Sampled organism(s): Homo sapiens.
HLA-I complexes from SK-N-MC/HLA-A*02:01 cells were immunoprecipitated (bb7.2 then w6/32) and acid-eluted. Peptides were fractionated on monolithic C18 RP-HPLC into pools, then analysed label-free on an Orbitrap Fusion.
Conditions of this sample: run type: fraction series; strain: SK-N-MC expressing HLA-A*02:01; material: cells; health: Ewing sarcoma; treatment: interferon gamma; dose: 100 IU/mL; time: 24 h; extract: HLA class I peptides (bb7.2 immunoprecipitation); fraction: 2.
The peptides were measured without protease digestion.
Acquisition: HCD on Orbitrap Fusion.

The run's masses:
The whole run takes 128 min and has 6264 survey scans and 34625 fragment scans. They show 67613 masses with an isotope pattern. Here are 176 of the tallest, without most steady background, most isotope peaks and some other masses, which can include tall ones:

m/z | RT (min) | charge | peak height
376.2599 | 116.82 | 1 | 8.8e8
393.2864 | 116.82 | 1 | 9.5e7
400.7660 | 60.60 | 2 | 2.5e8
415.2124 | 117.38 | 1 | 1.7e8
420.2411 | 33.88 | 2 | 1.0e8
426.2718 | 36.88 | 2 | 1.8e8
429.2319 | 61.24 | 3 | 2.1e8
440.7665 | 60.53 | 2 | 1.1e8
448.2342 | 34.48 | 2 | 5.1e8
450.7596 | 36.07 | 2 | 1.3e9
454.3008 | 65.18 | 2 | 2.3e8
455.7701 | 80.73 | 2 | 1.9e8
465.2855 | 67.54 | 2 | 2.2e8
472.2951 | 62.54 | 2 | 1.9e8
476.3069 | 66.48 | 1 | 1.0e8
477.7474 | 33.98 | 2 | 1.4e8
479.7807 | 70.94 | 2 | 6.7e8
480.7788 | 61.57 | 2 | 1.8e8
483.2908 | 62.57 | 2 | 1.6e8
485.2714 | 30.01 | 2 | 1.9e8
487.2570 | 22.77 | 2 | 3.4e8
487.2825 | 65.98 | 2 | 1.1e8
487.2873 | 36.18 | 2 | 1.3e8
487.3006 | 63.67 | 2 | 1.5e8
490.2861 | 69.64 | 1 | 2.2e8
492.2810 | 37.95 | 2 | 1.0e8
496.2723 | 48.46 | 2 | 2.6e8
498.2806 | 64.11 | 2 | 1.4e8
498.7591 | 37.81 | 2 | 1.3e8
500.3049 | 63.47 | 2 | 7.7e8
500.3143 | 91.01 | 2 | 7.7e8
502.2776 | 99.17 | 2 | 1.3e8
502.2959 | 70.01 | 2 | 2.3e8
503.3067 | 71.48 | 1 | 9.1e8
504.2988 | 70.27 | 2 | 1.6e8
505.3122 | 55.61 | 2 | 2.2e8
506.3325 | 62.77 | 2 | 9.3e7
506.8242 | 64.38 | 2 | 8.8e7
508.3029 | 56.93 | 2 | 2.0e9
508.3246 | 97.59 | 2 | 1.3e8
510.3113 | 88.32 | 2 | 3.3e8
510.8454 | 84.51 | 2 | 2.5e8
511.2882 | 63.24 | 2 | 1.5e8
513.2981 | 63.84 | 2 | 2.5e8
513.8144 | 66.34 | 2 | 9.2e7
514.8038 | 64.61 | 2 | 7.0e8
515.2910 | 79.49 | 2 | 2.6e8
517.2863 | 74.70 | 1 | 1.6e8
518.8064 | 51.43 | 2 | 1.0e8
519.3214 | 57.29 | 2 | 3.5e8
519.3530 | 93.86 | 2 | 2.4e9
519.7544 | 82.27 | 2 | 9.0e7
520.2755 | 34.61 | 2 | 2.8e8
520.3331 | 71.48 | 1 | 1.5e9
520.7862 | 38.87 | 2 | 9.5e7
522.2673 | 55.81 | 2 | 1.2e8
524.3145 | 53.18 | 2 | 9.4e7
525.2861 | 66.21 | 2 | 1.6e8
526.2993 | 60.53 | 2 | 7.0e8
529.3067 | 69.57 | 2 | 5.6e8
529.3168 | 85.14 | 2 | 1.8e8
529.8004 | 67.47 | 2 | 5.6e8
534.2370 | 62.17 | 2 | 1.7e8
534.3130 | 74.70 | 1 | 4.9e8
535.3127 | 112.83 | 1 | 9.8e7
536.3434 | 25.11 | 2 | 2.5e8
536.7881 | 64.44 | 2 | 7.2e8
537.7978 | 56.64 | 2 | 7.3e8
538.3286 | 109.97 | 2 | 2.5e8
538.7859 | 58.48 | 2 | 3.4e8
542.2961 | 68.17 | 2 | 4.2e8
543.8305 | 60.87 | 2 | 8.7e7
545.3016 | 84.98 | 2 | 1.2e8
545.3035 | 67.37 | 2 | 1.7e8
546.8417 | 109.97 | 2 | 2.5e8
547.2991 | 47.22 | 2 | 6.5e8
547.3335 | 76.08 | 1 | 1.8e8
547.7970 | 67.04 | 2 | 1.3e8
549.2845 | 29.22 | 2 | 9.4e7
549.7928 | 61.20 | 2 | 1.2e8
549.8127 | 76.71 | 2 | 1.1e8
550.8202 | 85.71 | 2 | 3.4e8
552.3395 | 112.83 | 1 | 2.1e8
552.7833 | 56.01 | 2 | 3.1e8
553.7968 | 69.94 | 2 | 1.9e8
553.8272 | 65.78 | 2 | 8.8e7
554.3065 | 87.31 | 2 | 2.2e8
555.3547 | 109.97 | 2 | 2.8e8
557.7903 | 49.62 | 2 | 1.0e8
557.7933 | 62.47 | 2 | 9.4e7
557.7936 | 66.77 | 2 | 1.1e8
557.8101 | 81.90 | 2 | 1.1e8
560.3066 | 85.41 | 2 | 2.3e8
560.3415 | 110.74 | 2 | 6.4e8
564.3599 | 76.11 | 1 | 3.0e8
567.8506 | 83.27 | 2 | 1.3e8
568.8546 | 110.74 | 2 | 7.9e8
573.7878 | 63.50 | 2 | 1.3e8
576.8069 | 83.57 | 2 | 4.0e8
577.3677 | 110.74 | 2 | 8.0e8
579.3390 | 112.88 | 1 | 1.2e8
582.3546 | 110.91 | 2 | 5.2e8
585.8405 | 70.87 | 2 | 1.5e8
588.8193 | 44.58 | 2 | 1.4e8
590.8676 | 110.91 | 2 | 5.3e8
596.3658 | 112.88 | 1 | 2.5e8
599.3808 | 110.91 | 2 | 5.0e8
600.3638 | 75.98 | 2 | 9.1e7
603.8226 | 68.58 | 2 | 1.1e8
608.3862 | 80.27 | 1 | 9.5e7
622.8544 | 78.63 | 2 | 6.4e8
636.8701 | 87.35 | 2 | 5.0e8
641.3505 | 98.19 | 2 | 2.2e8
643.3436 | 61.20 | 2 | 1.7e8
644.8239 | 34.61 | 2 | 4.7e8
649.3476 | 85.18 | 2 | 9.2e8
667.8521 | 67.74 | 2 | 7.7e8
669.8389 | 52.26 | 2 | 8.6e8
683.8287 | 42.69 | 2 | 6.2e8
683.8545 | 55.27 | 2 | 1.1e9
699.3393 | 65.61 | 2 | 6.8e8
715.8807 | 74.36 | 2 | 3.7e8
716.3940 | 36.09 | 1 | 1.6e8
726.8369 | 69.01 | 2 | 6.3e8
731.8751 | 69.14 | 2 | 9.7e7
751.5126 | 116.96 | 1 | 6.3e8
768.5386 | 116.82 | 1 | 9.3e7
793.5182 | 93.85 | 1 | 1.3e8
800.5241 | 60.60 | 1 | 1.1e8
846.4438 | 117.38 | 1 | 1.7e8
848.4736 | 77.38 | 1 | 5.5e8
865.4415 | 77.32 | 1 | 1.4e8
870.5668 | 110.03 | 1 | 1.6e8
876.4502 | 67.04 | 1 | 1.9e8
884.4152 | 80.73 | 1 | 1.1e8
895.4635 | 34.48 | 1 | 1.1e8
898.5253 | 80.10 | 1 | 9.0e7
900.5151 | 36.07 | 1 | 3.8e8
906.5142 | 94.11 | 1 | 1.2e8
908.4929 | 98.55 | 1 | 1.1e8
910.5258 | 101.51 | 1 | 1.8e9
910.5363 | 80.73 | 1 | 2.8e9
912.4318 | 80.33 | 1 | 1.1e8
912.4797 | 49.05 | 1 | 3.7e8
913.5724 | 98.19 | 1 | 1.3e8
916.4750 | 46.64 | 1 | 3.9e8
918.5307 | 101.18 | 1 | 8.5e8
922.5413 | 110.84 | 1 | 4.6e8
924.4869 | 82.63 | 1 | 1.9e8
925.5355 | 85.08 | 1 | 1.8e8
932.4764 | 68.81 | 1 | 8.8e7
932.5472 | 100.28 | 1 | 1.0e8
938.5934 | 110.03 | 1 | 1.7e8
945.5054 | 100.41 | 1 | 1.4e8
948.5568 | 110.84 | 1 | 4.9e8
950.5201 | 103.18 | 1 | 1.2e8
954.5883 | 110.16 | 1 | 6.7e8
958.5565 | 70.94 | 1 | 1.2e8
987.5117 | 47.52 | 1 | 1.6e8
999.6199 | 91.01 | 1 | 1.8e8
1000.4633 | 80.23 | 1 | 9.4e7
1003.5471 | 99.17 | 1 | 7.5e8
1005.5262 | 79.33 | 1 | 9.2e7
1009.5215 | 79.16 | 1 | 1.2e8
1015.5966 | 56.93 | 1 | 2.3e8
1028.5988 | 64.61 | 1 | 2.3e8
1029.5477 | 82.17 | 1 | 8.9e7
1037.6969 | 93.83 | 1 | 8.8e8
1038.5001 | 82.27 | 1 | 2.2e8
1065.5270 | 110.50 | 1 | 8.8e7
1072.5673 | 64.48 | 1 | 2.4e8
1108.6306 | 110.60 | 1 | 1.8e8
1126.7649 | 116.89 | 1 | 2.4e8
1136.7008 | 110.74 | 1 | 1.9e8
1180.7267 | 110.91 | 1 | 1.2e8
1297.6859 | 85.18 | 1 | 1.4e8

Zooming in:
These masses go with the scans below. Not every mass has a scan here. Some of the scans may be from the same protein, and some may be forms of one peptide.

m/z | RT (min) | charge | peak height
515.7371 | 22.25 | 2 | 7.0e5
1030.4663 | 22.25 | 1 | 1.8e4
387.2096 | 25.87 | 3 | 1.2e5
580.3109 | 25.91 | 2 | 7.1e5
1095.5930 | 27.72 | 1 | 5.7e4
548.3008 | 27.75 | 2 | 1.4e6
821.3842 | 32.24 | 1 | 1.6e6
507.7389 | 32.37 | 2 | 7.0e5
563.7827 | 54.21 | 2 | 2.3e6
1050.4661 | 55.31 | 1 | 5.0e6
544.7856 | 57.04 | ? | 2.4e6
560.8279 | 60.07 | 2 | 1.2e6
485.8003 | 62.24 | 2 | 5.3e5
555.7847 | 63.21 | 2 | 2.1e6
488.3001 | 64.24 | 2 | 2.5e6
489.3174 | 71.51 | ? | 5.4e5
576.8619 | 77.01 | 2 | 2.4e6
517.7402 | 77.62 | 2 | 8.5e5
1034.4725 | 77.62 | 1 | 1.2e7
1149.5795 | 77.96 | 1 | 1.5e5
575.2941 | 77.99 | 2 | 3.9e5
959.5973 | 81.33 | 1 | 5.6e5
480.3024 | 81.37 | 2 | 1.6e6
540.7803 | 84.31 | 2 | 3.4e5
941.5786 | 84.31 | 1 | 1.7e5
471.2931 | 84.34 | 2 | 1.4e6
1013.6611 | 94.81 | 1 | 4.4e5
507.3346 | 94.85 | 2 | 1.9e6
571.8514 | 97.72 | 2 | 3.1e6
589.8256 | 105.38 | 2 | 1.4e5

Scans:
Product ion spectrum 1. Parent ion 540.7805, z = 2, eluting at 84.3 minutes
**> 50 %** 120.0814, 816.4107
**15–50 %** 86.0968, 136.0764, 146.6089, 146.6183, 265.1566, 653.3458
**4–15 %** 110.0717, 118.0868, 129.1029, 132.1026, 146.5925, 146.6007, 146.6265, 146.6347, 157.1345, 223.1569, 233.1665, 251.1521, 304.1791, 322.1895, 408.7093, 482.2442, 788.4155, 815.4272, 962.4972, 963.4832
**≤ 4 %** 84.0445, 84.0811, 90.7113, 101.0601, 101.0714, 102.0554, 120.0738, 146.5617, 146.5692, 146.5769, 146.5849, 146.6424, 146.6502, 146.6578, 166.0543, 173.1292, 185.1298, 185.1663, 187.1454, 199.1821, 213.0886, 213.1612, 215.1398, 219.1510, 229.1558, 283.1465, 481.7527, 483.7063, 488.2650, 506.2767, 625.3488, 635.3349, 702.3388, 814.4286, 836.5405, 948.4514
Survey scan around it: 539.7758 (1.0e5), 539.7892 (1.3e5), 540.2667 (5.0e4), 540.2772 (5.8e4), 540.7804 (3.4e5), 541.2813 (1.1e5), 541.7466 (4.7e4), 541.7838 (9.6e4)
Likeliest peptide: HLAPSFYFV
Est. probability: 99%
Labelled peaks:
86.10,imm L/I
110.07,imm H
118.09,y1
120.08,imm F
136.08,imm Y
157.13,int LA-CO
185.13,int LA
223.16,a2
251.15,b2
265.16,y2
304.18,b3-H2O
322.19,b3
408.71,b7^2
482.24,b8^2
488.27,b5-H2O
506.28,b5
625.35,a6
635.33,b6-H2O
653.35,b6
788.42,a7
816.41,b7
963.48,b8

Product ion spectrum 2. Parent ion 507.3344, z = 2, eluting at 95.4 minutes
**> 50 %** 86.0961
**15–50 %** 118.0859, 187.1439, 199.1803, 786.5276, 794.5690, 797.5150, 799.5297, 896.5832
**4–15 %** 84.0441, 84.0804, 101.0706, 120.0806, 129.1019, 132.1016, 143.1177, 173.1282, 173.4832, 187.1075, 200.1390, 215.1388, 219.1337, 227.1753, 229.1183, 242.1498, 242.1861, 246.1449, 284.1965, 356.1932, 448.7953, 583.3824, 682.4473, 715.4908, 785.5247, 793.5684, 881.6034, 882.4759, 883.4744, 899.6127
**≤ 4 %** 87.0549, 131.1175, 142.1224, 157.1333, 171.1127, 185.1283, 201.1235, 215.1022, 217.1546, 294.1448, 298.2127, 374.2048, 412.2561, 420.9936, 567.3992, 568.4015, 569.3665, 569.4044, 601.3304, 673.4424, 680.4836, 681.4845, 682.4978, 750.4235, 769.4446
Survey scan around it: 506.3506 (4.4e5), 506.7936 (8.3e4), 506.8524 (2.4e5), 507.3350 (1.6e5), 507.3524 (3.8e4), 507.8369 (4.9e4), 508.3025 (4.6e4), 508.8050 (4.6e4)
Likeliest peptide: TILKLLDVV
Est. probability: 99%
Labelled peaks:
84.08,imm K-NH3
86.10,imm L/I
118.09,y1
187.11,int DV-CO
187.14,a2
199.18,int IL-CO
201.12,int LD-CO
215.10,int DV
215.14,b2
217.15,y2
227.18,int IL
229.12,int LD
242.19,int LK
448.80,b8^2
569.40,b5
797.52,b7
799.53,y7
896.58,b8
Looks chimeric with: GLLQNLQNL [z=2] - y1 132.10, b2 171.11, y2 246.14, b3 284.20, y3 374.20, b4 412.26, y5 601.33

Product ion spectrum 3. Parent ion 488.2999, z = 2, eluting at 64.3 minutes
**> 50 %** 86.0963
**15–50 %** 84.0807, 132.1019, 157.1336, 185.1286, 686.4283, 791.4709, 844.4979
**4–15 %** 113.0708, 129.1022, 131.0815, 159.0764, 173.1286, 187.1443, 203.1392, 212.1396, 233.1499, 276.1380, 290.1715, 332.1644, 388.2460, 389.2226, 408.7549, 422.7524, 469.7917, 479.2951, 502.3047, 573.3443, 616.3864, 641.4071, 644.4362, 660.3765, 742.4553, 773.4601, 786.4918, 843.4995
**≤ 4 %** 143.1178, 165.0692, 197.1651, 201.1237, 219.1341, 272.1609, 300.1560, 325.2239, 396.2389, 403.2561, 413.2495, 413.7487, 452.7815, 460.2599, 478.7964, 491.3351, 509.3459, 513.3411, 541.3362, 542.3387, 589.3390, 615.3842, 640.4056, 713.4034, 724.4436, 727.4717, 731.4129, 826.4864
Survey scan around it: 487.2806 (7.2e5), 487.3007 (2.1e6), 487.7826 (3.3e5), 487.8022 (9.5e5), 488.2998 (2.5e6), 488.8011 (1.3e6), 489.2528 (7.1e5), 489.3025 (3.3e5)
Likeliest peptide: AIM(+15.99)KIISAL
Est. probability: 99%
Labelled peaks:
84.08,imm K-NH3
86.10,imm L/I
131.08,int SA-CO
132.10,y1
157.13,a2
159.08,int SA
173.13,int IS-CO
185.13,b2
201.12,int IS
203.14,y2
272.16,y3-H2O
276.14,int M(+15.99)K
290.17,y3
332.16,b3
389.22,int IM(+15.99)K
396.24,y7^2
403.26,y4
413.75,b8-H2O^2
422.75,b8^2
452.78,y8^2
460.26,b4
479.30,precursor-H2O^2
502.30,int IM(+15.99)KI
509.35,b5-CH4SO
573.34,b5
644.44,y6
686.43,b6
727.47,y7-CH4SO
773.46,b7
791.47,y7
826.49,b8-H2O
844.50,b8

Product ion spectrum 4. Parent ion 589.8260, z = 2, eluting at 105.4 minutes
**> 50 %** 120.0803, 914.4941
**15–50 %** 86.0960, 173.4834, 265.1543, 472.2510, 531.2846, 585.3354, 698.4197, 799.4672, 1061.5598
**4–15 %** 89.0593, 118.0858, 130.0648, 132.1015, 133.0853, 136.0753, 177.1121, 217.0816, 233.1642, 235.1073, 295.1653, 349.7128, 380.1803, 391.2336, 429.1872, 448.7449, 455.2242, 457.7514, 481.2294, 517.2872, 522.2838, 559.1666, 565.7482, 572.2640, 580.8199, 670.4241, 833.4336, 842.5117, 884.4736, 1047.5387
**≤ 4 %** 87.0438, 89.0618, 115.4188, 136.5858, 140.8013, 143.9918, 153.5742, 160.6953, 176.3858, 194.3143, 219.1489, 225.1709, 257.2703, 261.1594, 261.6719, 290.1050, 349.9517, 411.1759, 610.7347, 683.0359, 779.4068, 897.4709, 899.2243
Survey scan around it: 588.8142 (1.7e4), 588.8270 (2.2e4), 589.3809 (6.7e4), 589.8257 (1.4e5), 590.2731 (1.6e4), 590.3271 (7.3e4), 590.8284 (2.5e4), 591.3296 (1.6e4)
Likeliest peptide: RLSDLLTDFV
Est. probability: 99%
Labelled peaks:
86.10,imm L/I
118.09,y1
120.08,imm F
217.08,int TD
265.15,y2
349.71,b6^2
380.18,y3
391.23,b7-H2O^2
448.74,b8-H2O^2
455.22,b4-NH3
457.75,b8^2
472.25,b4
481.23,y4
522.28,b9-H2O^2
531.28,b9^2
580.82,precursor-H2O^2
585.34,b5
670.42,a6
698.42,b6
799.47,b7
897.47,b8-NH3
914.49,b8
1061.56,b9

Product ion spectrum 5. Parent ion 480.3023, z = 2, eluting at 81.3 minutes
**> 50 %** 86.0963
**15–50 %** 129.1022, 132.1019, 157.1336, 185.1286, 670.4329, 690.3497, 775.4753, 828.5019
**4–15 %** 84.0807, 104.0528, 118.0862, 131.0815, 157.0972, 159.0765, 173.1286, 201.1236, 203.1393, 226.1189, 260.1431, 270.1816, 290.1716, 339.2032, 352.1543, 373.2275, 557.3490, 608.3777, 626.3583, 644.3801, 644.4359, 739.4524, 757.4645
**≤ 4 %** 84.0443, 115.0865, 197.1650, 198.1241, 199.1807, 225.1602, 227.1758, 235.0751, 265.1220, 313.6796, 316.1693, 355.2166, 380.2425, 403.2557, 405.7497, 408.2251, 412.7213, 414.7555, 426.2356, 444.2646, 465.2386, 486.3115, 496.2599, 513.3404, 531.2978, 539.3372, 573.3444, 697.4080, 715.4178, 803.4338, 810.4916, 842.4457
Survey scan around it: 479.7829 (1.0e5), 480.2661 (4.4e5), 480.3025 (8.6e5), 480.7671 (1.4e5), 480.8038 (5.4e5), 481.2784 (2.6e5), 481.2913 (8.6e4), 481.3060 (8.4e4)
Against scan 3, this peptide measures about 16.00 Da lighter. Recurring here: scan 3's b2, y1, y2, y3, y4 and y6. Moved by the same mass: scan 3's b3 to 316.17, b4 to 444.26, b5 to 557.35, b6 to 670.43, b7 to 757.46.
Likeliest peptide: AIMKIISAL
Est. probability: 99%
Labelled peaks:
84.08,imm K-NH3
86.10,imm L/I
104.05,imm M
131.08,int SA-CO
132.10,y1
157.13,a2
159.08,int SA
173.13,int IS-CO
185.13,b2
199.18,int II-CO
201.12,int IS
203.14,y2
227.18,int II
260.14,int MK
290.17,y3
316.17,b3
373.23,int IMK
403.26,y4
405.75,b8-H2O^2
414.76,b8^2
444.26,b4
486.31,int IMKI
539.34,b5-H2O
557.35,b5
644.44,y6
670.43,b6
739.45,b7-H2O
757.46,b7
775.48,y7
810.49,b8-H2O
828.50,b8
Looks chimeric with: GVLPQLSM(+15.99)V [z=2] - y1 118.09, b2 157.10, y2 265.12, b3 270.18, y3 352.15, y4 465.24, b6 608.38, y6 690.35, y7 803.43, b8 842.45

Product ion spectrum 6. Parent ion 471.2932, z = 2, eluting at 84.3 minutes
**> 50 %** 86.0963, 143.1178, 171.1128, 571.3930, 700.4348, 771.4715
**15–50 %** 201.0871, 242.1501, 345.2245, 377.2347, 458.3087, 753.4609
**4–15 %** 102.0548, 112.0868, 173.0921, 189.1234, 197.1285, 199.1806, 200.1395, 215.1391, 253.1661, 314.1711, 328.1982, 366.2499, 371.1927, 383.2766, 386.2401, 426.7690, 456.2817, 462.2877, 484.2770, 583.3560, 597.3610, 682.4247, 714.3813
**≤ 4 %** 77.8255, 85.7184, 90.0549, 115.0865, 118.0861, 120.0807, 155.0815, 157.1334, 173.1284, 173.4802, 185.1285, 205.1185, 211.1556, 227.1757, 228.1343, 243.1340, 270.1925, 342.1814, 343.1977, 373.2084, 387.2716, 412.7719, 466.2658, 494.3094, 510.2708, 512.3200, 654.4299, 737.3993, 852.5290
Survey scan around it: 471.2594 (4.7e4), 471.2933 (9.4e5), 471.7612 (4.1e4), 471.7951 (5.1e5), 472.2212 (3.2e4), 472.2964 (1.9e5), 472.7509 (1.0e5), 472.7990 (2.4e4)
Likeliest peptide: GLAELLRVA
Est. probability: 99%
Labelled peaks:
86.10,imm L/I
90.05,y1
102.05,imm E
112.09,imm R-NH3
143.12,a2
157.13,int LA-CO
171.11,b2
173.09,int AE-CO
185.13,int LA
189.12,y2
199.18,int LL-CO
201.09,int AE
215.14,int EL-CO
227.18,int LL
242.15,b3
243.13,int EL
270.19,int LR
314.17,int LAE
328.20,y3-NH3
343.20,a4
345.22,y3
371.19,b4
377.23,b7^2
383.28,int LLR
386.24,y7^2
426.77,b8^2
456.28,a5
458.31,y4
462.29,precursor-H2O^2
466.27,b5-H2O
484.28,b5
512.32,int ELLR
571.39,y5
597.36,b6
682.42,y6-H2O
700.43,y6
753.46,b7
771.47,y7
852.53,b8

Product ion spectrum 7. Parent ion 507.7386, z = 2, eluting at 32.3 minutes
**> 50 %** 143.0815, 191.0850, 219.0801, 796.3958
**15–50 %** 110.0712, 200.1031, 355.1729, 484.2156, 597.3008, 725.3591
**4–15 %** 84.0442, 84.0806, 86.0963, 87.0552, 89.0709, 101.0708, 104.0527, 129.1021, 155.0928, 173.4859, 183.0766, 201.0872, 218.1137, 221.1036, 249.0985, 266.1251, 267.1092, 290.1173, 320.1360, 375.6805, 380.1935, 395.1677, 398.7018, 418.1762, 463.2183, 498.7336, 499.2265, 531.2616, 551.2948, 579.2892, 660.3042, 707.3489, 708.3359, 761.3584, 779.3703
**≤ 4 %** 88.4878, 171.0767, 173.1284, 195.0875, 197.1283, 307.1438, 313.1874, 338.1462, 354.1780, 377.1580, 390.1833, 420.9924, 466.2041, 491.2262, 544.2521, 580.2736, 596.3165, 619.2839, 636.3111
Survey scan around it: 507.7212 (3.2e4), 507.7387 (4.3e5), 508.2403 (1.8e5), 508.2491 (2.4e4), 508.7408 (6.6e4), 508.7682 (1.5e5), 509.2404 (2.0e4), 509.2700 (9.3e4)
Likeliest peptide: SMAQLEHQA
Est. probability: 99%
Labelled peaks:
84.04,imm E-H2O
86.10,imm L/I
101.07,imm Q
104.05,imm M
110.07,imm H
191.09,a2
200.10,y2-H2O
201.09,y2-NH3
218.11,y2
219.08,b2
249.10,int EH-H2O
266.13,int HQ
267.11,int EH
290.12,b3
313.19,int AQL
338.15,y3-NH3
354.18,y6-H2O^2
355.17,y3
377.16,int EHQ-H2O
380.19,int LEH
390.18,b7-H2O^2
395.17,int EHQ
398.70,y7^2
418.18,b4
463.22,b8^2
466.20,y4-H2O
484.22,y4
498.73,precursor-H2O^2
499.23,precursor-NH3^2
531.26,b5
579.29,y5-H2O
580.27,y5-NH3
597.30,y5
660.30,b6
707.35,y6-H2O
708.34,y6-NH3
725.36,y6
779.37,y7-NH3
796.40,y7

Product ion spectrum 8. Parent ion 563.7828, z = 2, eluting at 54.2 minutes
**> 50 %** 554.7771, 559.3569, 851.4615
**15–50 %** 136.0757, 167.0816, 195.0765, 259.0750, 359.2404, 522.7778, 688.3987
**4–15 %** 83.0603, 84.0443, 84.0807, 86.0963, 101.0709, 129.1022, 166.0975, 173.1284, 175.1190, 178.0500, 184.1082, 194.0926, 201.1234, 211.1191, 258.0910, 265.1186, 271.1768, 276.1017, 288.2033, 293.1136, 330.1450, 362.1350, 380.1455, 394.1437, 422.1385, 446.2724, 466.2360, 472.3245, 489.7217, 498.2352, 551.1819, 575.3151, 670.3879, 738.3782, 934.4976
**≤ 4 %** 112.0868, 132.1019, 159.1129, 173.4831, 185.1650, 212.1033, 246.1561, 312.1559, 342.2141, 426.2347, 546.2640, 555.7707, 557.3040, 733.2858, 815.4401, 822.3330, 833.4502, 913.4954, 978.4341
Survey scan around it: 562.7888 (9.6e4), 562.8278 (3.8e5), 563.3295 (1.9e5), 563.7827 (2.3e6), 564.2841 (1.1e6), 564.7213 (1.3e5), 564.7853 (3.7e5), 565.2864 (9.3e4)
Likeliest peptide: QM(+15.99)YESLARL
Est. probability: 99%
Labelled peaks:
84.04,imm E-H2O
86.10,imm L/I
101.07,a1
112.09,imm R-NH3
132.10,y1
136.08,imm Y
173.13,int SL-CO
201.12,int SL
212.10,b2-CH4SO
258.09,b2-H2O
259.08,b2-NH3
265.12,int YE-CO
271.18,y2-NH3
276.10,b2
288.20,y2
293.11,int YE
342.21,y3-NH3
359.24,y3
362.14,int YES-H2O
380.15,int YES
422.14,b3-NH3
426.23,y7^2
472.32,y4
489.72,b8-NH3^2
498.24,b8^2
551.18,b4-NH3
554.78,precursor-H2O^2
559.36,y5
670.39,y6-H2O
688.40,y6
822.33,b7-NH3
833.45,y7-H2O
851.46,y7
934.50,y8-CH4SO
978.43,b8-NH3

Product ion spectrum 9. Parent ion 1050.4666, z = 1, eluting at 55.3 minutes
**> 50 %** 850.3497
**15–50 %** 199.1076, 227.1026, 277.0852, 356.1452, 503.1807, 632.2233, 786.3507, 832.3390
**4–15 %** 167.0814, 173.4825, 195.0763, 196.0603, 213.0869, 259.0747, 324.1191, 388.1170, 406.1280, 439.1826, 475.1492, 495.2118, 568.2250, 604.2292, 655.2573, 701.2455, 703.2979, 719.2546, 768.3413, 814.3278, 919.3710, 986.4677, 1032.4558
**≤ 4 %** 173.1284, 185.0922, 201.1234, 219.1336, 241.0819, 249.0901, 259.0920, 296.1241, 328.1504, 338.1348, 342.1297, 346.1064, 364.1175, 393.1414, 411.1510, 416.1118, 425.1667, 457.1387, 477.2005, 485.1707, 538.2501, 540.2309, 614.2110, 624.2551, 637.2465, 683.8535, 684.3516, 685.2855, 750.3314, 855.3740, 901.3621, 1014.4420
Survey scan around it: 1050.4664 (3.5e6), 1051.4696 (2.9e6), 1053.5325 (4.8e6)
Likeliest peptide: SLPEEM(+15.99)ESL
Est. probability: 99%
Labelled peaks:
173.13,a2
201.12,b2
219.13,y2
338.13,int PEE-H2O
346.11,int M(+15.99)ES-H2O
356.15,int PEE
364.12,int M(+15.99)ES
388.12,int EEM(+15.99)-H2O
406.13,int EEM(+15.99)
477.20,y4-H2O
495.21,y4
503.18,int PEEM(+15.99)
538.25,b5-H2O
624.26,y5
632.22,int PEEM(+15.99)E
685.29,b6-H2O
703.30,b6
719.25,int PEEM(+15.99)ES
768.34,b7-CH4SO
786.35,y7-CH4SO
814.33,b7-H2O
832.34,b7
850.35,y7
855.37,b8-CH4SO
901.36,b8-H2O
919.37,b8
986.47,precursor-CH4SO
1032.46,precursor-H2O

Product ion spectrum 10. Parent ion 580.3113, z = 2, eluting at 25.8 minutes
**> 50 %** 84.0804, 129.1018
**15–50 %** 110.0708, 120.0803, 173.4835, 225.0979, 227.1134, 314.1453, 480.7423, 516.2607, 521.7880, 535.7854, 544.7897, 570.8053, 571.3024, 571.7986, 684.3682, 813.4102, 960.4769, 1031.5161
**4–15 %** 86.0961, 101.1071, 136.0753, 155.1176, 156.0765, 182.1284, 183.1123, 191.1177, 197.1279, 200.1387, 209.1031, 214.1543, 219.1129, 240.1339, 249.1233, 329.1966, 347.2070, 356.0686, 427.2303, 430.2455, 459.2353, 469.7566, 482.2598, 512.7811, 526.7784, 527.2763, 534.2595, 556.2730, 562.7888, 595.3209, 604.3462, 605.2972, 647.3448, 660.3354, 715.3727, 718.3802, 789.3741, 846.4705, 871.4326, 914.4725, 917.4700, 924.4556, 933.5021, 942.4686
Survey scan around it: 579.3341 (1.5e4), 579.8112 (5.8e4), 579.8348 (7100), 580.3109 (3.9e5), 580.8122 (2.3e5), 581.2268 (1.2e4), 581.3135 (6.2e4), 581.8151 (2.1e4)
Likeliest peptide: KAFEKELSHA
Est. probability: 99%
Labelled peaks:
84.08,imm K-NH3
86.10,imm L/I
101.11,a1
110.07,imm H
120.08,imm F
182.13,b2-H2O
183.11,b2-NH3
191.12,int AF-CO
200.14,b2
209.10,y2-H2O
219.11,int AF
225.10,int SH
227.11,y2
314.15,y3
329.20,b3-H2O
347.21,b3
427.23,y4
480.74,y8^2
516.26,y9^2
526.78,b9-H2O^2
527.28,b9-NH3^2
535.79,b9^2
556.27,y5
571.30,precursor-H2O^2
571.80,precursor-NH3^2
604.35,b5
684.37,y6
715.37,b6-H2O
813.41,y7
846.47,b7
933.50,b8
942.47,y8-H2O
960.48,y8
1031.52,y9

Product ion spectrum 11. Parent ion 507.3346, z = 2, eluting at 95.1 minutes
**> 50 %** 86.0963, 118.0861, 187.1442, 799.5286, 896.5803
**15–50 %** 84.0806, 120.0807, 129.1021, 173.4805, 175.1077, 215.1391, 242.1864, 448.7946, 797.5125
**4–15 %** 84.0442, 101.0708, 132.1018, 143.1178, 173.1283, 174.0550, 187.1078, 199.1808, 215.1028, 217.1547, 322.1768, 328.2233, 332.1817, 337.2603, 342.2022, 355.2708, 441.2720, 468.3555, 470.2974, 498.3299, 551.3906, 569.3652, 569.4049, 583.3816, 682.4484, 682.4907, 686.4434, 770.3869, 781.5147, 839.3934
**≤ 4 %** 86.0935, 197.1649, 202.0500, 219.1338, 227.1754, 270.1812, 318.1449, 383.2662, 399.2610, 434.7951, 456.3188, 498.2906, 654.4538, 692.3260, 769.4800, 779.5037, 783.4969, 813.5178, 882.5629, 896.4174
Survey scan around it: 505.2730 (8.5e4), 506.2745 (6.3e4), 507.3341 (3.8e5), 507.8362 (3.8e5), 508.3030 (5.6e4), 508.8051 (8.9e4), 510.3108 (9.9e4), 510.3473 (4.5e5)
The same precursor as scan 2 and at about the same time. Shared peaks include scan 2's b2, b5, b7, b8, b8^2, y1, y2 and y7.
Likeliest peptide: TILKLLDVV
Est. probability: 99%
Labelled peaks:
84.08,imm K-NH3
86.10,imm L/I
118.09,y1
187.11,int DV-CO
187.14,a2
199.18,int IL-CO
215.10,int DV
215.14,b2
217.15,y2
227.18,int IL
242.19,int LK
328.22,b3
332.18,y3
342.20,int LLD
355.27,int ILK
399.26,b7^2
441.27,int LLDV
448.79,b8^2
456.32,b4
468.36,int ILKL
470.30,int KLLD
498.33,precursor-H2O^2
551.39,b5-H2O
569.40,b5
682.49,b6
686.44,y6
779.50,b7-H2O
781.51,y7-H2O
797.51,b7
799.53,y7
896.58,b8

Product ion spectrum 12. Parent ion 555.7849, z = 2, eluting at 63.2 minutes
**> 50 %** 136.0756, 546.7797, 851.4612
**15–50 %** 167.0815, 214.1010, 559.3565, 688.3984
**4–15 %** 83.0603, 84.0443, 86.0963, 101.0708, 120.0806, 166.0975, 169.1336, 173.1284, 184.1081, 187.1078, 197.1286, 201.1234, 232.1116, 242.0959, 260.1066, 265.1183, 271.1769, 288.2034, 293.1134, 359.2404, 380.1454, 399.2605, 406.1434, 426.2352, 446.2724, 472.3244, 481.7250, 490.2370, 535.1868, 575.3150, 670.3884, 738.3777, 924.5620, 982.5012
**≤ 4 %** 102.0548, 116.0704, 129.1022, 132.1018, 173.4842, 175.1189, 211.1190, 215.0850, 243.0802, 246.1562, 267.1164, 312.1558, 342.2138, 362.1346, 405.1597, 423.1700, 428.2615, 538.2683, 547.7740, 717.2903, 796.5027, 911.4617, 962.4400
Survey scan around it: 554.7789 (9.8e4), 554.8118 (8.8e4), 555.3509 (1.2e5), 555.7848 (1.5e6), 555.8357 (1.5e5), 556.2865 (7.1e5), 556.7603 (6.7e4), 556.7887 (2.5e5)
Relative to scan 8, this peptide measures about 16.00 Da lighter. Recurring here: that scan's y1, y2, y3, y4, y5, y6, y7 and y7^2. Shifted by that mass, divided by the ion's charge: that scan's b2 to 260.11, b8^2 to 490.24.
Likeliest peptide: QMYESLARL
Est. probability: 99%
Labelled peaks:
84.04,imm E-H2O
86.10,imm L/I
101.07,a1
102.05,imm E
132.10,y1
136.08,imm Y
173.13,int SL-CO
201.12,int SL
232.11,a2
242.10,b2-H2O
243.08,b2-NH3
260.11,b2
265.12,int YE-CO
271.18,y2-NH3
288.20,y2
293.11,int YE
342.21,y3-NH3
359.24,y3
362.13,int YES-H2O
380.15,int YES
405.16,b3-H2O
406.14,b3-NH3
423.17,b3
426.24,y7^2
428.26,int SLAR
472.32,y4
481.73,b8-NH3^2
490.24,b8^2
535.19,b4-NH3
546.78,precursor-H2O^2
559.36,y5
670.39,y6-H2O
688.40,y6
851.46,y7
962.44,b8-NH3
982.50,y8

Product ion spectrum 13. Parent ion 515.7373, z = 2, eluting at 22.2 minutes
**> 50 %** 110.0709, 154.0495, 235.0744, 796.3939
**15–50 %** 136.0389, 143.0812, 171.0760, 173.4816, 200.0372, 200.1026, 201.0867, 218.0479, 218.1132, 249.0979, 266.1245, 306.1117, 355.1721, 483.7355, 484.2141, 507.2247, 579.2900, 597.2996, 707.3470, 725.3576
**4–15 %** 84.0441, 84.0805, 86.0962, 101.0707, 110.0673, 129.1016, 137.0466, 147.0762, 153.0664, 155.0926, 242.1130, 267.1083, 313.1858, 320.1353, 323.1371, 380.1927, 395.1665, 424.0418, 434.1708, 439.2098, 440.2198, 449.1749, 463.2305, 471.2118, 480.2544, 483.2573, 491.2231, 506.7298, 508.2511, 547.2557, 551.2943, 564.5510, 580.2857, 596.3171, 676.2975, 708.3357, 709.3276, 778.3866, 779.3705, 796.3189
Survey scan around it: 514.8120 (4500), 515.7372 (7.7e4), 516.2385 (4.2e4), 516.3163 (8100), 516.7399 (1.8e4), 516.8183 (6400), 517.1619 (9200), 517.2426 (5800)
Against scan 7, the neutral mass is about 16.00 Da heavier. The peaks in common include scan 7's y2, y3, y4, y5, y6 and y7. Moved by the same mass: scan 7's b2 to 235.07, b3 to 306.11, b4 to 434.17, b5 to 547.26, b6 to 676.30.
Likeliest peptide: SM(+15.99)AQLEHQA
Est. probability: 99%
Labelled peaks:
84.04,imm E-H2O
86.10,imm L/I
101.07,imm Q
110.07,imm H
171.08,b2-CH4SO
200.10,y2-H2O
201.09,y2-NH3
218.11,y2
235.07,b2
242.11,b3-CH4SO
249.10,int EH-H2O
266.12,int HQ
267.11,int EH
306.11,b3
313.19,int AQL
355.17,y3
380.19,int LEH
395.17,int EHQ
434.17,b4
471.21,b8^2
483.26,b5-CH4SO
483.74,precursor-CH4SO^2
484.21,y4
506.73,precursor-H2O^2
507.22,precursor-NH3^2
508.25,int QLEH
547.26,b5
579.29,y5-H2O
597.30,y5
676.30,b6
707.35,y6-H2O
708.34,y6-NH3
725.36,y6
778.39,y7-H2O
779.37,y7-NH3
796.39,y7

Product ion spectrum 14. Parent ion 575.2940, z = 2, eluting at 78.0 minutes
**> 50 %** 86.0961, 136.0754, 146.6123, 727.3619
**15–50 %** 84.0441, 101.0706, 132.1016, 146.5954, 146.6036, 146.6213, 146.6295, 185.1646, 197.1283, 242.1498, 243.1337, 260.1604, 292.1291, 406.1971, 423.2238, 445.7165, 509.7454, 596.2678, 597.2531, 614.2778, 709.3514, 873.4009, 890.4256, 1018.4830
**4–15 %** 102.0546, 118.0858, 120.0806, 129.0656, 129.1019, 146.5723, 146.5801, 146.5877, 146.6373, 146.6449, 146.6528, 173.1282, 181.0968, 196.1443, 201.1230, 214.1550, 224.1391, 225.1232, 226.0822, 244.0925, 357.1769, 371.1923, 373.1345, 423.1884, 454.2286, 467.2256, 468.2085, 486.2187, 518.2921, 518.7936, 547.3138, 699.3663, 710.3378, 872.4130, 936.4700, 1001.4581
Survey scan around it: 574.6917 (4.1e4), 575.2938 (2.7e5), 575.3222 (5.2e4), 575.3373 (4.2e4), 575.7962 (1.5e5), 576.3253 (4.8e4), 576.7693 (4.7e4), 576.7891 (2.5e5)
Likeliest peptide: QLENEIYQI
Est. probability: 99%
Labelled peaks:
84.04,imm E-H2O
86.10,imm L/I
101.07,a1
102.05,imm E
132.10,y1
136.08,imm Y
214.16,a2
224.14,b2-H2O
225.12,b2-NH3
226.08,int EN-H2O
242.15,b2
243.13,y2-NH3
244.09,int EN
260.16,y2
292.13,int YQ
357.18,int LEN
371.19,b3
373.13,int ENE
406.20,y3-NH3
423.22,y3
467.23,b4-H2O
468.21,b4-NH3
486.22,int LENE
596.27,b5-H2O
597.25,b5-NH3
614.28,b5
699.37,a6
709.35,b6-H2O
710.34,b6-NH3
727.36,b6
872.41,b7-H2O
873.40,b7-NH3
890.43,b7
1001.46,b8-NH3
1018.48,b8

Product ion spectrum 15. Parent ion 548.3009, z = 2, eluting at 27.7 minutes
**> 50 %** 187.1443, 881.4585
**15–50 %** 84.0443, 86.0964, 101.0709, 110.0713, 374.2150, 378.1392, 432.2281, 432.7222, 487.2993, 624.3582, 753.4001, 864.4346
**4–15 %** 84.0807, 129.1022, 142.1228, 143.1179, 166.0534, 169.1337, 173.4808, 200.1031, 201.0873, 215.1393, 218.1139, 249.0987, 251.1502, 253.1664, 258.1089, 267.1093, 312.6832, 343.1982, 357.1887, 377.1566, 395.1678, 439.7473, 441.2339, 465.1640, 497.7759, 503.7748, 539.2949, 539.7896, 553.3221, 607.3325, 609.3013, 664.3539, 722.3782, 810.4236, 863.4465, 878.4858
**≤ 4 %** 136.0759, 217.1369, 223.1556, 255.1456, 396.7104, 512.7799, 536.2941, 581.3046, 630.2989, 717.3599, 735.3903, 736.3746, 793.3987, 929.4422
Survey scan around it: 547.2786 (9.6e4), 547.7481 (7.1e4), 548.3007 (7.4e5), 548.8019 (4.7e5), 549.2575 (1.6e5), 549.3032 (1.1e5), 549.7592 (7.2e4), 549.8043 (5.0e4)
Likeliest peptide: TLQEHLRQA
Est. probability: 99%
Labelled peaks:
84.04,imm E-H2O
86.10,imm L/I
101.07,imm Q
110.07,imm H
187.14,a2
200.10,y2-H2O
201.09,y2-NH3
215.14,b2
218.11,y2
223.16,int HL-CO
249.10,int EH-H2O
251.15,int HL
258.11,int QE
267.11,int EH
312.68,y5^2
343.20,b3
357.19,y3-NH3
374.22,y3
377.16,int QEH-H2O
395.17,int QEH
432.23,y7-H2O^2
432.72,y7-NH3^2
439.75,b7^2
441.23,y7^2
487.30,y4
497.78,y8^2
503.77,b8^2
536.29,int EHLR
539.29,precursor-H2O^2
539.79,precursor-NH3^2
581.30,a5
607.33,y5-NH3
609.30,b5
624.36,y5
722.38,b6
735.39,y6-H2O
736.37,y6-NH3
753.40,y6
863.45,y7-H2O
864.43,y7-NH3
878.49,b7
881.46,y7

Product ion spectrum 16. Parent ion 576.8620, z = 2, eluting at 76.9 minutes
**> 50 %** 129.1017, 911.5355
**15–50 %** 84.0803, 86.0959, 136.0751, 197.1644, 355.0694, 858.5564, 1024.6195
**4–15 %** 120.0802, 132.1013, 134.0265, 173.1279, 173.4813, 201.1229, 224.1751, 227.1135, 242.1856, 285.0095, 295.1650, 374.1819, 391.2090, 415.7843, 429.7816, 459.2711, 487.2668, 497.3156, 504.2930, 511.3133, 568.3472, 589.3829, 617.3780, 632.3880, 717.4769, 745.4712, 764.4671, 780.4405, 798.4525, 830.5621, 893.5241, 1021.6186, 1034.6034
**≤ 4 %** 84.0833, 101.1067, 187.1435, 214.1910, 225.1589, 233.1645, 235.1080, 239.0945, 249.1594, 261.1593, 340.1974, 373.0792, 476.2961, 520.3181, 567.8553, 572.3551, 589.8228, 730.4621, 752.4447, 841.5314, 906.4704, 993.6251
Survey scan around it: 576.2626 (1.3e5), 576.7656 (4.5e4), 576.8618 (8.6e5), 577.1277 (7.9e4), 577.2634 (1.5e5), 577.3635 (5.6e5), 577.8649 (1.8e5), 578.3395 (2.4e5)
Likeliest peptide: KIFSRLIYI
Est. probability: 99%
Labelled peaks:
84.08,imm K-NH3
86.10,imm L/I
101.11,a1
120.08,imm F
132.10,y1
136.08,imm Y
214.19,a2
224.18,b2-H2O
225.16,b2-NH3
233.16,int IF-CO
235.11,int FS
242.19,b2
261.16,int IF
295.17,y2
391.21,int FSR
429.78,b7^2
504.29,int IFSR
511.31,b8^2
567.86,precursor-H2O^2
568.35,precursor-NH3^2
632.39,b5
717.48,a6
745.47,b6
764.47,y6
830.56,a7
841.53,b7-NH3
858.56,b7
893.52,y7-H2O
911.54,y7
993.63,a8
1021.62,b8
1024.62,y8

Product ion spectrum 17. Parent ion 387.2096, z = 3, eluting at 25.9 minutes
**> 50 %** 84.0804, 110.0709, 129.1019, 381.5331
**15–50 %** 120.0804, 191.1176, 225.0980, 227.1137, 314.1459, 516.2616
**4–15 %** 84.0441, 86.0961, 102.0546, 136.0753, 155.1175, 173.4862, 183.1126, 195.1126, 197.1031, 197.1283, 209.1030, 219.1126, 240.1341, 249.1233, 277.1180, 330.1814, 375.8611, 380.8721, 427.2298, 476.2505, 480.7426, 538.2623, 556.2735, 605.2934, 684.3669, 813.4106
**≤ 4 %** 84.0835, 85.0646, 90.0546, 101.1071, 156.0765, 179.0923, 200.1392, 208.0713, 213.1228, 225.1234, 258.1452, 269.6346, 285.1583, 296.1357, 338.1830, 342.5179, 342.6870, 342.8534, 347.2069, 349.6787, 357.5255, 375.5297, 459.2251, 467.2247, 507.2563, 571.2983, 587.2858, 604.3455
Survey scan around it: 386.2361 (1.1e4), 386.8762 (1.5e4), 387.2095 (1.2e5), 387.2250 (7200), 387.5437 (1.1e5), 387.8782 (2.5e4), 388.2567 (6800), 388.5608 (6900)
Same neutral mass as scan 10, at another charge and at about the same time. The peaks in common include scan 10's y2, y3, y4, y5, y6, y7, y8^2 and y9^2.
Likeliest peptide: KAFEKELSHA
Est. probability: 99%
Labelled peaks:
84.04,imm E-H2O
84.08,imm K-NH3
86.10,imm L/I
90.05,y1
101.11,a1
102.05,imm E
110.07,imm H
120.08,imm F
183.11,b2-NH3
191.12,int AF-CO
197.10,int SH-CO
200.14,b2
209.10,y2-H2O
219.11,int AF
225.10,int SH
227.11,y2
240.13,int EK-H2O
249.12,int FE-CO
258.15,int EK
269.63,y5-H2O^2
277.12,int FE
296.14,y3-H2O
314.15,y3
330.18,b3-NH3
338.18,int LSH
342.69,y6^2
347.21,b3
381.53,precursor-NH3^3
427.23,y4
459.23,b4-NH3
467.22,int ELSH
476.25,b4
480.74,y8^2
507.26,y9-H2O^2
516.26,y9^2
538.26,y5-H2O
556.27,y5
604.35,b5
684.37,y6
813.41,y7

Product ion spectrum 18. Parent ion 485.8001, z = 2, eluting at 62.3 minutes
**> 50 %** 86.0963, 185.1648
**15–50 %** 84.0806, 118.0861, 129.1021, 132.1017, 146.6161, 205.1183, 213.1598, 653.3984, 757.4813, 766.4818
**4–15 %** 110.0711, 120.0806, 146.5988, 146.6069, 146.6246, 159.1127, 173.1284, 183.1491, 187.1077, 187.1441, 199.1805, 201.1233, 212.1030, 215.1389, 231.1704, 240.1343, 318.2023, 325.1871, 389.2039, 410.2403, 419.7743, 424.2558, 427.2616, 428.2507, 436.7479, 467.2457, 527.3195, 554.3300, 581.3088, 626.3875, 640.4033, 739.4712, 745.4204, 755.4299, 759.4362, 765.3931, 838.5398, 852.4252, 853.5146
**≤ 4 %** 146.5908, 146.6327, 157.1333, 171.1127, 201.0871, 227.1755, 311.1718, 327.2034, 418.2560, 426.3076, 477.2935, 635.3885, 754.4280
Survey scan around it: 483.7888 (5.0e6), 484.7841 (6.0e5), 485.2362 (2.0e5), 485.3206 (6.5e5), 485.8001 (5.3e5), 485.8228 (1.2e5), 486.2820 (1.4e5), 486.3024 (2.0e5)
Likeliest peptide: KTPNLVISV
Est. probability: 99%
Labelled peaks:
84.08,imm K-NH3
86.10,imm L/I
118.09,y1
187.11,y2-H2O
205.12,y2
318.20,y3
325.19,int PNL
327.20,b3
418.26,b8-H2O^2
424.26,int PNLV
427.26,b8^2
554.33,b5
626.39,y6-H2O
635.39,b6-H2O
653.40,b6
766.48,b7
853.51,b8
Looks chimeric with: KAFSFPSSV [z=2] - y4 389.20, b5 581.31, b7 765.39, b8 852.43

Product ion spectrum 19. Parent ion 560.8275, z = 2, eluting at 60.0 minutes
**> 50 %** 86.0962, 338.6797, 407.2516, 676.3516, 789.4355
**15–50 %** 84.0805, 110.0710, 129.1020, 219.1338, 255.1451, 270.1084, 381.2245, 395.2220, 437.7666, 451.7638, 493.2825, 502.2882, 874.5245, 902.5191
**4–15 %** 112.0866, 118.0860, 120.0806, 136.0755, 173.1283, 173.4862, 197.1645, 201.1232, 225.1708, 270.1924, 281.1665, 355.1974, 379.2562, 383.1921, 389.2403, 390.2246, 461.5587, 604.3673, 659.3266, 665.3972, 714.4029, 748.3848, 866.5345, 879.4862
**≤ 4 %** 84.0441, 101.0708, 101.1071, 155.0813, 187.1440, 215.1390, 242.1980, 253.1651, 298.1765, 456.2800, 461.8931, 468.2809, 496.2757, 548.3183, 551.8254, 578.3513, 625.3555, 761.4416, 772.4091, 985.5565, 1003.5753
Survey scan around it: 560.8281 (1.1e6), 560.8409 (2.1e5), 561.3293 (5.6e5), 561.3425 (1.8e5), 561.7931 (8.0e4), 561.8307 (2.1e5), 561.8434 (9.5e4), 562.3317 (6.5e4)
Likeliest peptide: RLHPGDLITV
Est. probability: 99%
Labelled peaks:
86.10,imm L/I
110.07,imm H
112.09,imm R-NH3
118.09,y1
155.08,int PG
187.14,int IT-CO
201.12,y2-H2O
215.14,int IT
219.13,y2
242.20,a2
253.17,b2-NH3
270.11,int PGD
270.19,b2
281.17,b5^2
338.68,b6^2
379.26,a3
383.19,int PGDL
389.24,b3-H2O
390.22,b3-NH3
395.22,b7^2
407.25,b3
451.76,b8^2
493.28,b9-H2O^2
496.28,int PGDLI
502.29,b9^2
551.83,precursor-H2O^2
659.33,b6-NH3
676.35,b6
714.40,y7
761.44,a7
772.41,b7-NH3
789.44,b7
874.52,a8
902.52,b8
985.56,b9-H2O
1003.58,b9

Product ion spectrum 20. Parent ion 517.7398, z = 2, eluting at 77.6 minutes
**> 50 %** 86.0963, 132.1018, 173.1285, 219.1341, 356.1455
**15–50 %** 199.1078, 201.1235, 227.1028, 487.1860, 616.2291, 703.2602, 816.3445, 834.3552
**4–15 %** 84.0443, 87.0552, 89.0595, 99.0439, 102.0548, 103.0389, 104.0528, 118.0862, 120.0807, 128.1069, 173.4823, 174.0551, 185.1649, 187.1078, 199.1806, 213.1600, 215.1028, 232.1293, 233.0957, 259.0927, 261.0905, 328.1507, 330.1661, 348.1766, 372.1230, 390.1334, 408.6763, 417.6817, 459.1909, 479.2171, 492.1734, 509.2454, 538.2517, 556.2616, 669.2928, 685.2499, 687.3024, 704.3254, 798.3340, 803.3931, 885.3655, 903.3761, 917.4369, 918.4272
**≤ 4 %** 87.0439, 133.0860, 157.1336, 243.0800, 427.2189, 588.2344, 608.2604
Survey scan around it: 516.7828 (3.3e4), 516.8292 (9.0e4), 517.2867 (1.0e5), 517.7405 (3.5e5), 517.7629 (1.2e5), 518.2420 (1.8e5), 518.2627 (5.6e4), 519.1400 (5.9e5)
Relative to scan 9, the neutral mass is about 15.99 Da lighter. Shared peaks include that scan's b2 and y2. Shifted by that mass: scan 9's b6 to 687.30, b7 to 816.34, b8 to 903.38, y4 to 479.22, y5 to 608.26.
Likeliest peptide: SLPEEMESL
Est. probability: 99%
Labelled peaks:
84.04,imm E-H2O
86.10,imm L/I
102.05,imm E
104.05,imm M
132.10,y1
173.13,a2
199.11,int PE-CO
201.12,b2
219.13,y2
227.10,int PE
233.10,int EM-CO
243.08,int EM-H2O
259.09,int EE
261.09,int EM
330.17,y3-H2O
348.18,y3
356.15,int PEE
372.12,int EEM-H2O
390.13,int EEM
427.22,b4
479.22,y4
487.19,int PEEM
538.25,b5-H2O
556.26,b5
608.26,y5
616.23,int PEEME
669.29,b6-H2O
687.30,b6
703.26,int PEEMES
798.33,b7-H2O
816.34,b7
834.36,y7
885.37,b8-H2O
903.38,b8

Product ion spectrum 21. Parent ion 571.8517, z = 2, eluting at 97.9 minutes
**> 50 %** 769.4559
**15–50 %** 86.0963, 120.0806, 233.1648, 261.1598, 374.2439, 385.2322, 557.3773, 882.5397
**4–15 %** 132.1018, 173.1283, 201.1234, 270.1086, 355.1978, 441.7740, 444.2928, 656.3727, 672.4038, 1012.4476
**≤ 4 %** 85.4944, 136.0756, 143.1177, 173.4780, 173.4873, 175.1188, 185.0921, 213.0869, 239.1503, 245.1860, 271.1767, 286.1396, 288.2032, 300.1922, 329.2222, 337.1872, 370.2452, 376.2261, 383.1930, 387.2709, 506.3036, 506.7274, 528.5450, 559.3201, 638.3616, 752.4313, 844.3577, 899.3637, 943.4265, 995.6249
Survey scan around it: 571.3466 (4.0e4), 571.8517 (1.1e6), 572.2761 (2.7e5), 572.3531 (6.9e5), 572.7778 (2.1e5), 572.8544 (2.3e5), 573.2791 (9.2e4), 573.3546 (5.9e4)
Likeliest peptide: FLLPDGLVRL
Est. probability: 99%
Labelled peaks:
86.10,imm L/I
120.08,imm F
132.10,y1
185.09,int PD-CO
213.09,int PD
233.16,a2
261.16,b2
270.11,int PDG
271.18,y2-NH3
286.14,int DGL
288.20,y2
370.25,y3-NH3
374.24,b3
376.23,y7-H2O^2
383.19,int LPDG
385.23,y7^2
387.27,y3
441.77,y8^2
506.30,b9^2
557.38,y5
638.36,int PDGLVR
672.40,y6
752.43,y7-NH3
769.46,y7
882.54,y8
995.62,y9

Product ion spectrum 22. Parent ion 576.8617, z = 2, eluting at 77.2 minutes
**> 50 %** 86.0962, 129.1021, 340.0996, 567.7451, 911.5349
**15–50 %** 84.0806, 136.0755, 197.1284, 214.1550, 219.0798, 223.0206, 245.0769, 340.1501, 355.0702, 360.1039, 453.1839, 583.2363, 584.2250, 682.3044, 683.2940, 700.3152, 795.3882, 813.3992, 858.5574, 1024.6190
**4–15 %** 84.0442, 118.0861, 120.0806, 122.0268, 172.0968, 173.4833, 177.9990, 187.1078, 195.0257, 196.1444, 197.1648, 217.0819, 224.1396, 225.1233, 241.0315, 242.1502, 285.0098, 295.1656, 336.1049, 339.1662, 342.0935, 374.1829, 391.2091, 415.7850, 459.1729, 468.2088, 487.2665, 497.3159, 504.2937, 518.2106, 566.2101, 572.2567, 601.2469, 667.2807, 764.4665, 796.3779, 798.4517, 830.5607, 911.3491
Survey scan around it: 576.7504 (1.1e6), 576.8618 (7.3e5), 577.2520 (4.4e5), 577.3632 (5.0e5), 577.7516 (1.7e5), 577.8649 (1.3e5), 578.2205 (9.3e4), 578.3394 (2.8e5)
The same precursor as scan 16 and at about the same time. The peaks in common include that scan's b7, y2, y6, y7 and y8.
Likeliest peptide: KIFSRLIYI
Est. probability: 99%
Labelled peaks:
84.08,imm K-NH3
86.10,imm L/I
120.08,imm F
136.08,imm Y
295.17,y2
391.21,int FSR
504.29,int IFSR
764.47,y6
830.56,a7
858.56,b7
911.53,y7
1024.62,y8

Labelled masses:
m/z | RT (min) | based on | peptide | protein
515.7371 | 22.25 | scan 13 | SM(+15.99)AQLEHQA | BCAS2
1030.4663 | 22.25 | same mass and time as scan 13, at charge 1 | SM(+15.99)AQLEHQA | BCAS2
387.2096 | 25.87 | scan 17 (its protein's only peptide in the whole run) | KAFEKELSHA | PLAA (rests on one peptide)
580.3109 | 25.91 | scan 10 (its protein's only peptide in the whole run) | KAFEKELSHA | PLAA (rests on one peptide)
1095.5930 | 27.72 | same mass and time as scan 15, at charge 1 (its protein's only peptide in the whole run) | TLQEHLRQA | CEP85 (rests on one peptide)
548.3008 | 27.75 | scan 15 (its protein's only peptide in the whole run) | TLQEHLRQA | CEP85 (rests on one peptide)
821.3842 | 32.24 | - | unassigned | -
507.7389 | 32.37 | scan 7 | SMAQLEHQA | BCAS2
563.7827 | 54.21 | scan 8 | QM(+15.99)YESLARL | UQCC2
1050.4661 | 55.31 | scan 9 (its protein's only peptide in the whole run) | SLPEEM(+15.99)ESL | LRRC40 (rests on one peptide)
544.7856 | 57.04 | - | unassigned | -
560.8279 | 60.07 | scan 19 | RLHPGDLITV | NBAS
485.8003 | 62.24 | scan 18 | KTPNLVISV | TRPM8
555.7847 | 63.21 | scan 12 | QMYESLARL | UQCC2
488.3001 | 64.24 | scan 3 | AIM(+15.99)KIISAL | NBAS
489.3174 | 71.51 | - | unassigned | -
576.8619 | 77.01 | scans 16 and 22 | KIFSRLIYI | TRPM8
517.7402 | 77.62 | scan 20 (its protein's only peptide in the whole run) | SLPEEMESL | LRRC40 (rests on one peptide)
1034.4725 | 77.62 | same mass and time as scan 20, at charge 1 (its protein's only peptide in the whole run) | SLPEEMESL | LRRC40 (rests on one peptide)
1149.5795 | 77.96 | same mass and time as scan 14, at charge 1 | QLENEIYQI | BCAS2
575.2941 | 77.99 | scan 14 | QLENEIYQI | BCAS2
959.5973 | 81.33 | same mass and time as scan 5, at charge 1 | AIMKIISAL | NBAS
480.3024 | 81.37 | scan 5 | AIMKIISAL | NBAS
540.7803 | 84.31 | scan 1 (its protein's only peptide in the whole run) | HLAPSFYFV | C4A (or a close relative) (rests on one peptide)
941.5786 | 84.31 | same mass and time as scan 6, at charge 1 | GLAELLRVA | NBAS
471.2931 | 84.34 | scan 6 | GLAELLRVA | NBAS
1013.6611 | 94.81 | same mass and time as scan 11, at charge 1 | TILKLLDVV | CCT7
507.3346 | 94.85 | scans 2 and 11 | TILKLLDVV | CCT7
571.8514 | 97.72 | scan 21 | FLLPDGLVRL | NBAS
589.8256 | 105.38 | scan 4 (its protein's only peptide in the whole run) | RLSDLLTDFV | USP38 (rests on one peptide)

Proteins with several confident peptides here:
- Scans 3, 5, 6, 19 and 21: 4 peptides of NBAS subunit of NRZ tethering complex (NBAS, A2RRP1). These scans cover residues 74-83, 1264-1272, 1886-1895 and 2040-2048 of its 2371 residues.
- Scans 7, 13 and 14: 2 peptides of Pre-mRNA-splicing factor SPF27 (BCAS2, O75934). These scans cover residues 110-118 and 201-209 of its 225 residues.
- Scans 16, 18 and 22: 2 peptides of Transient receptor potential cation channel subfamily M member 8 (TRPM8, Q7Z2W7). These scans cover residues 140-148 and 163-171 of its 1104 residues.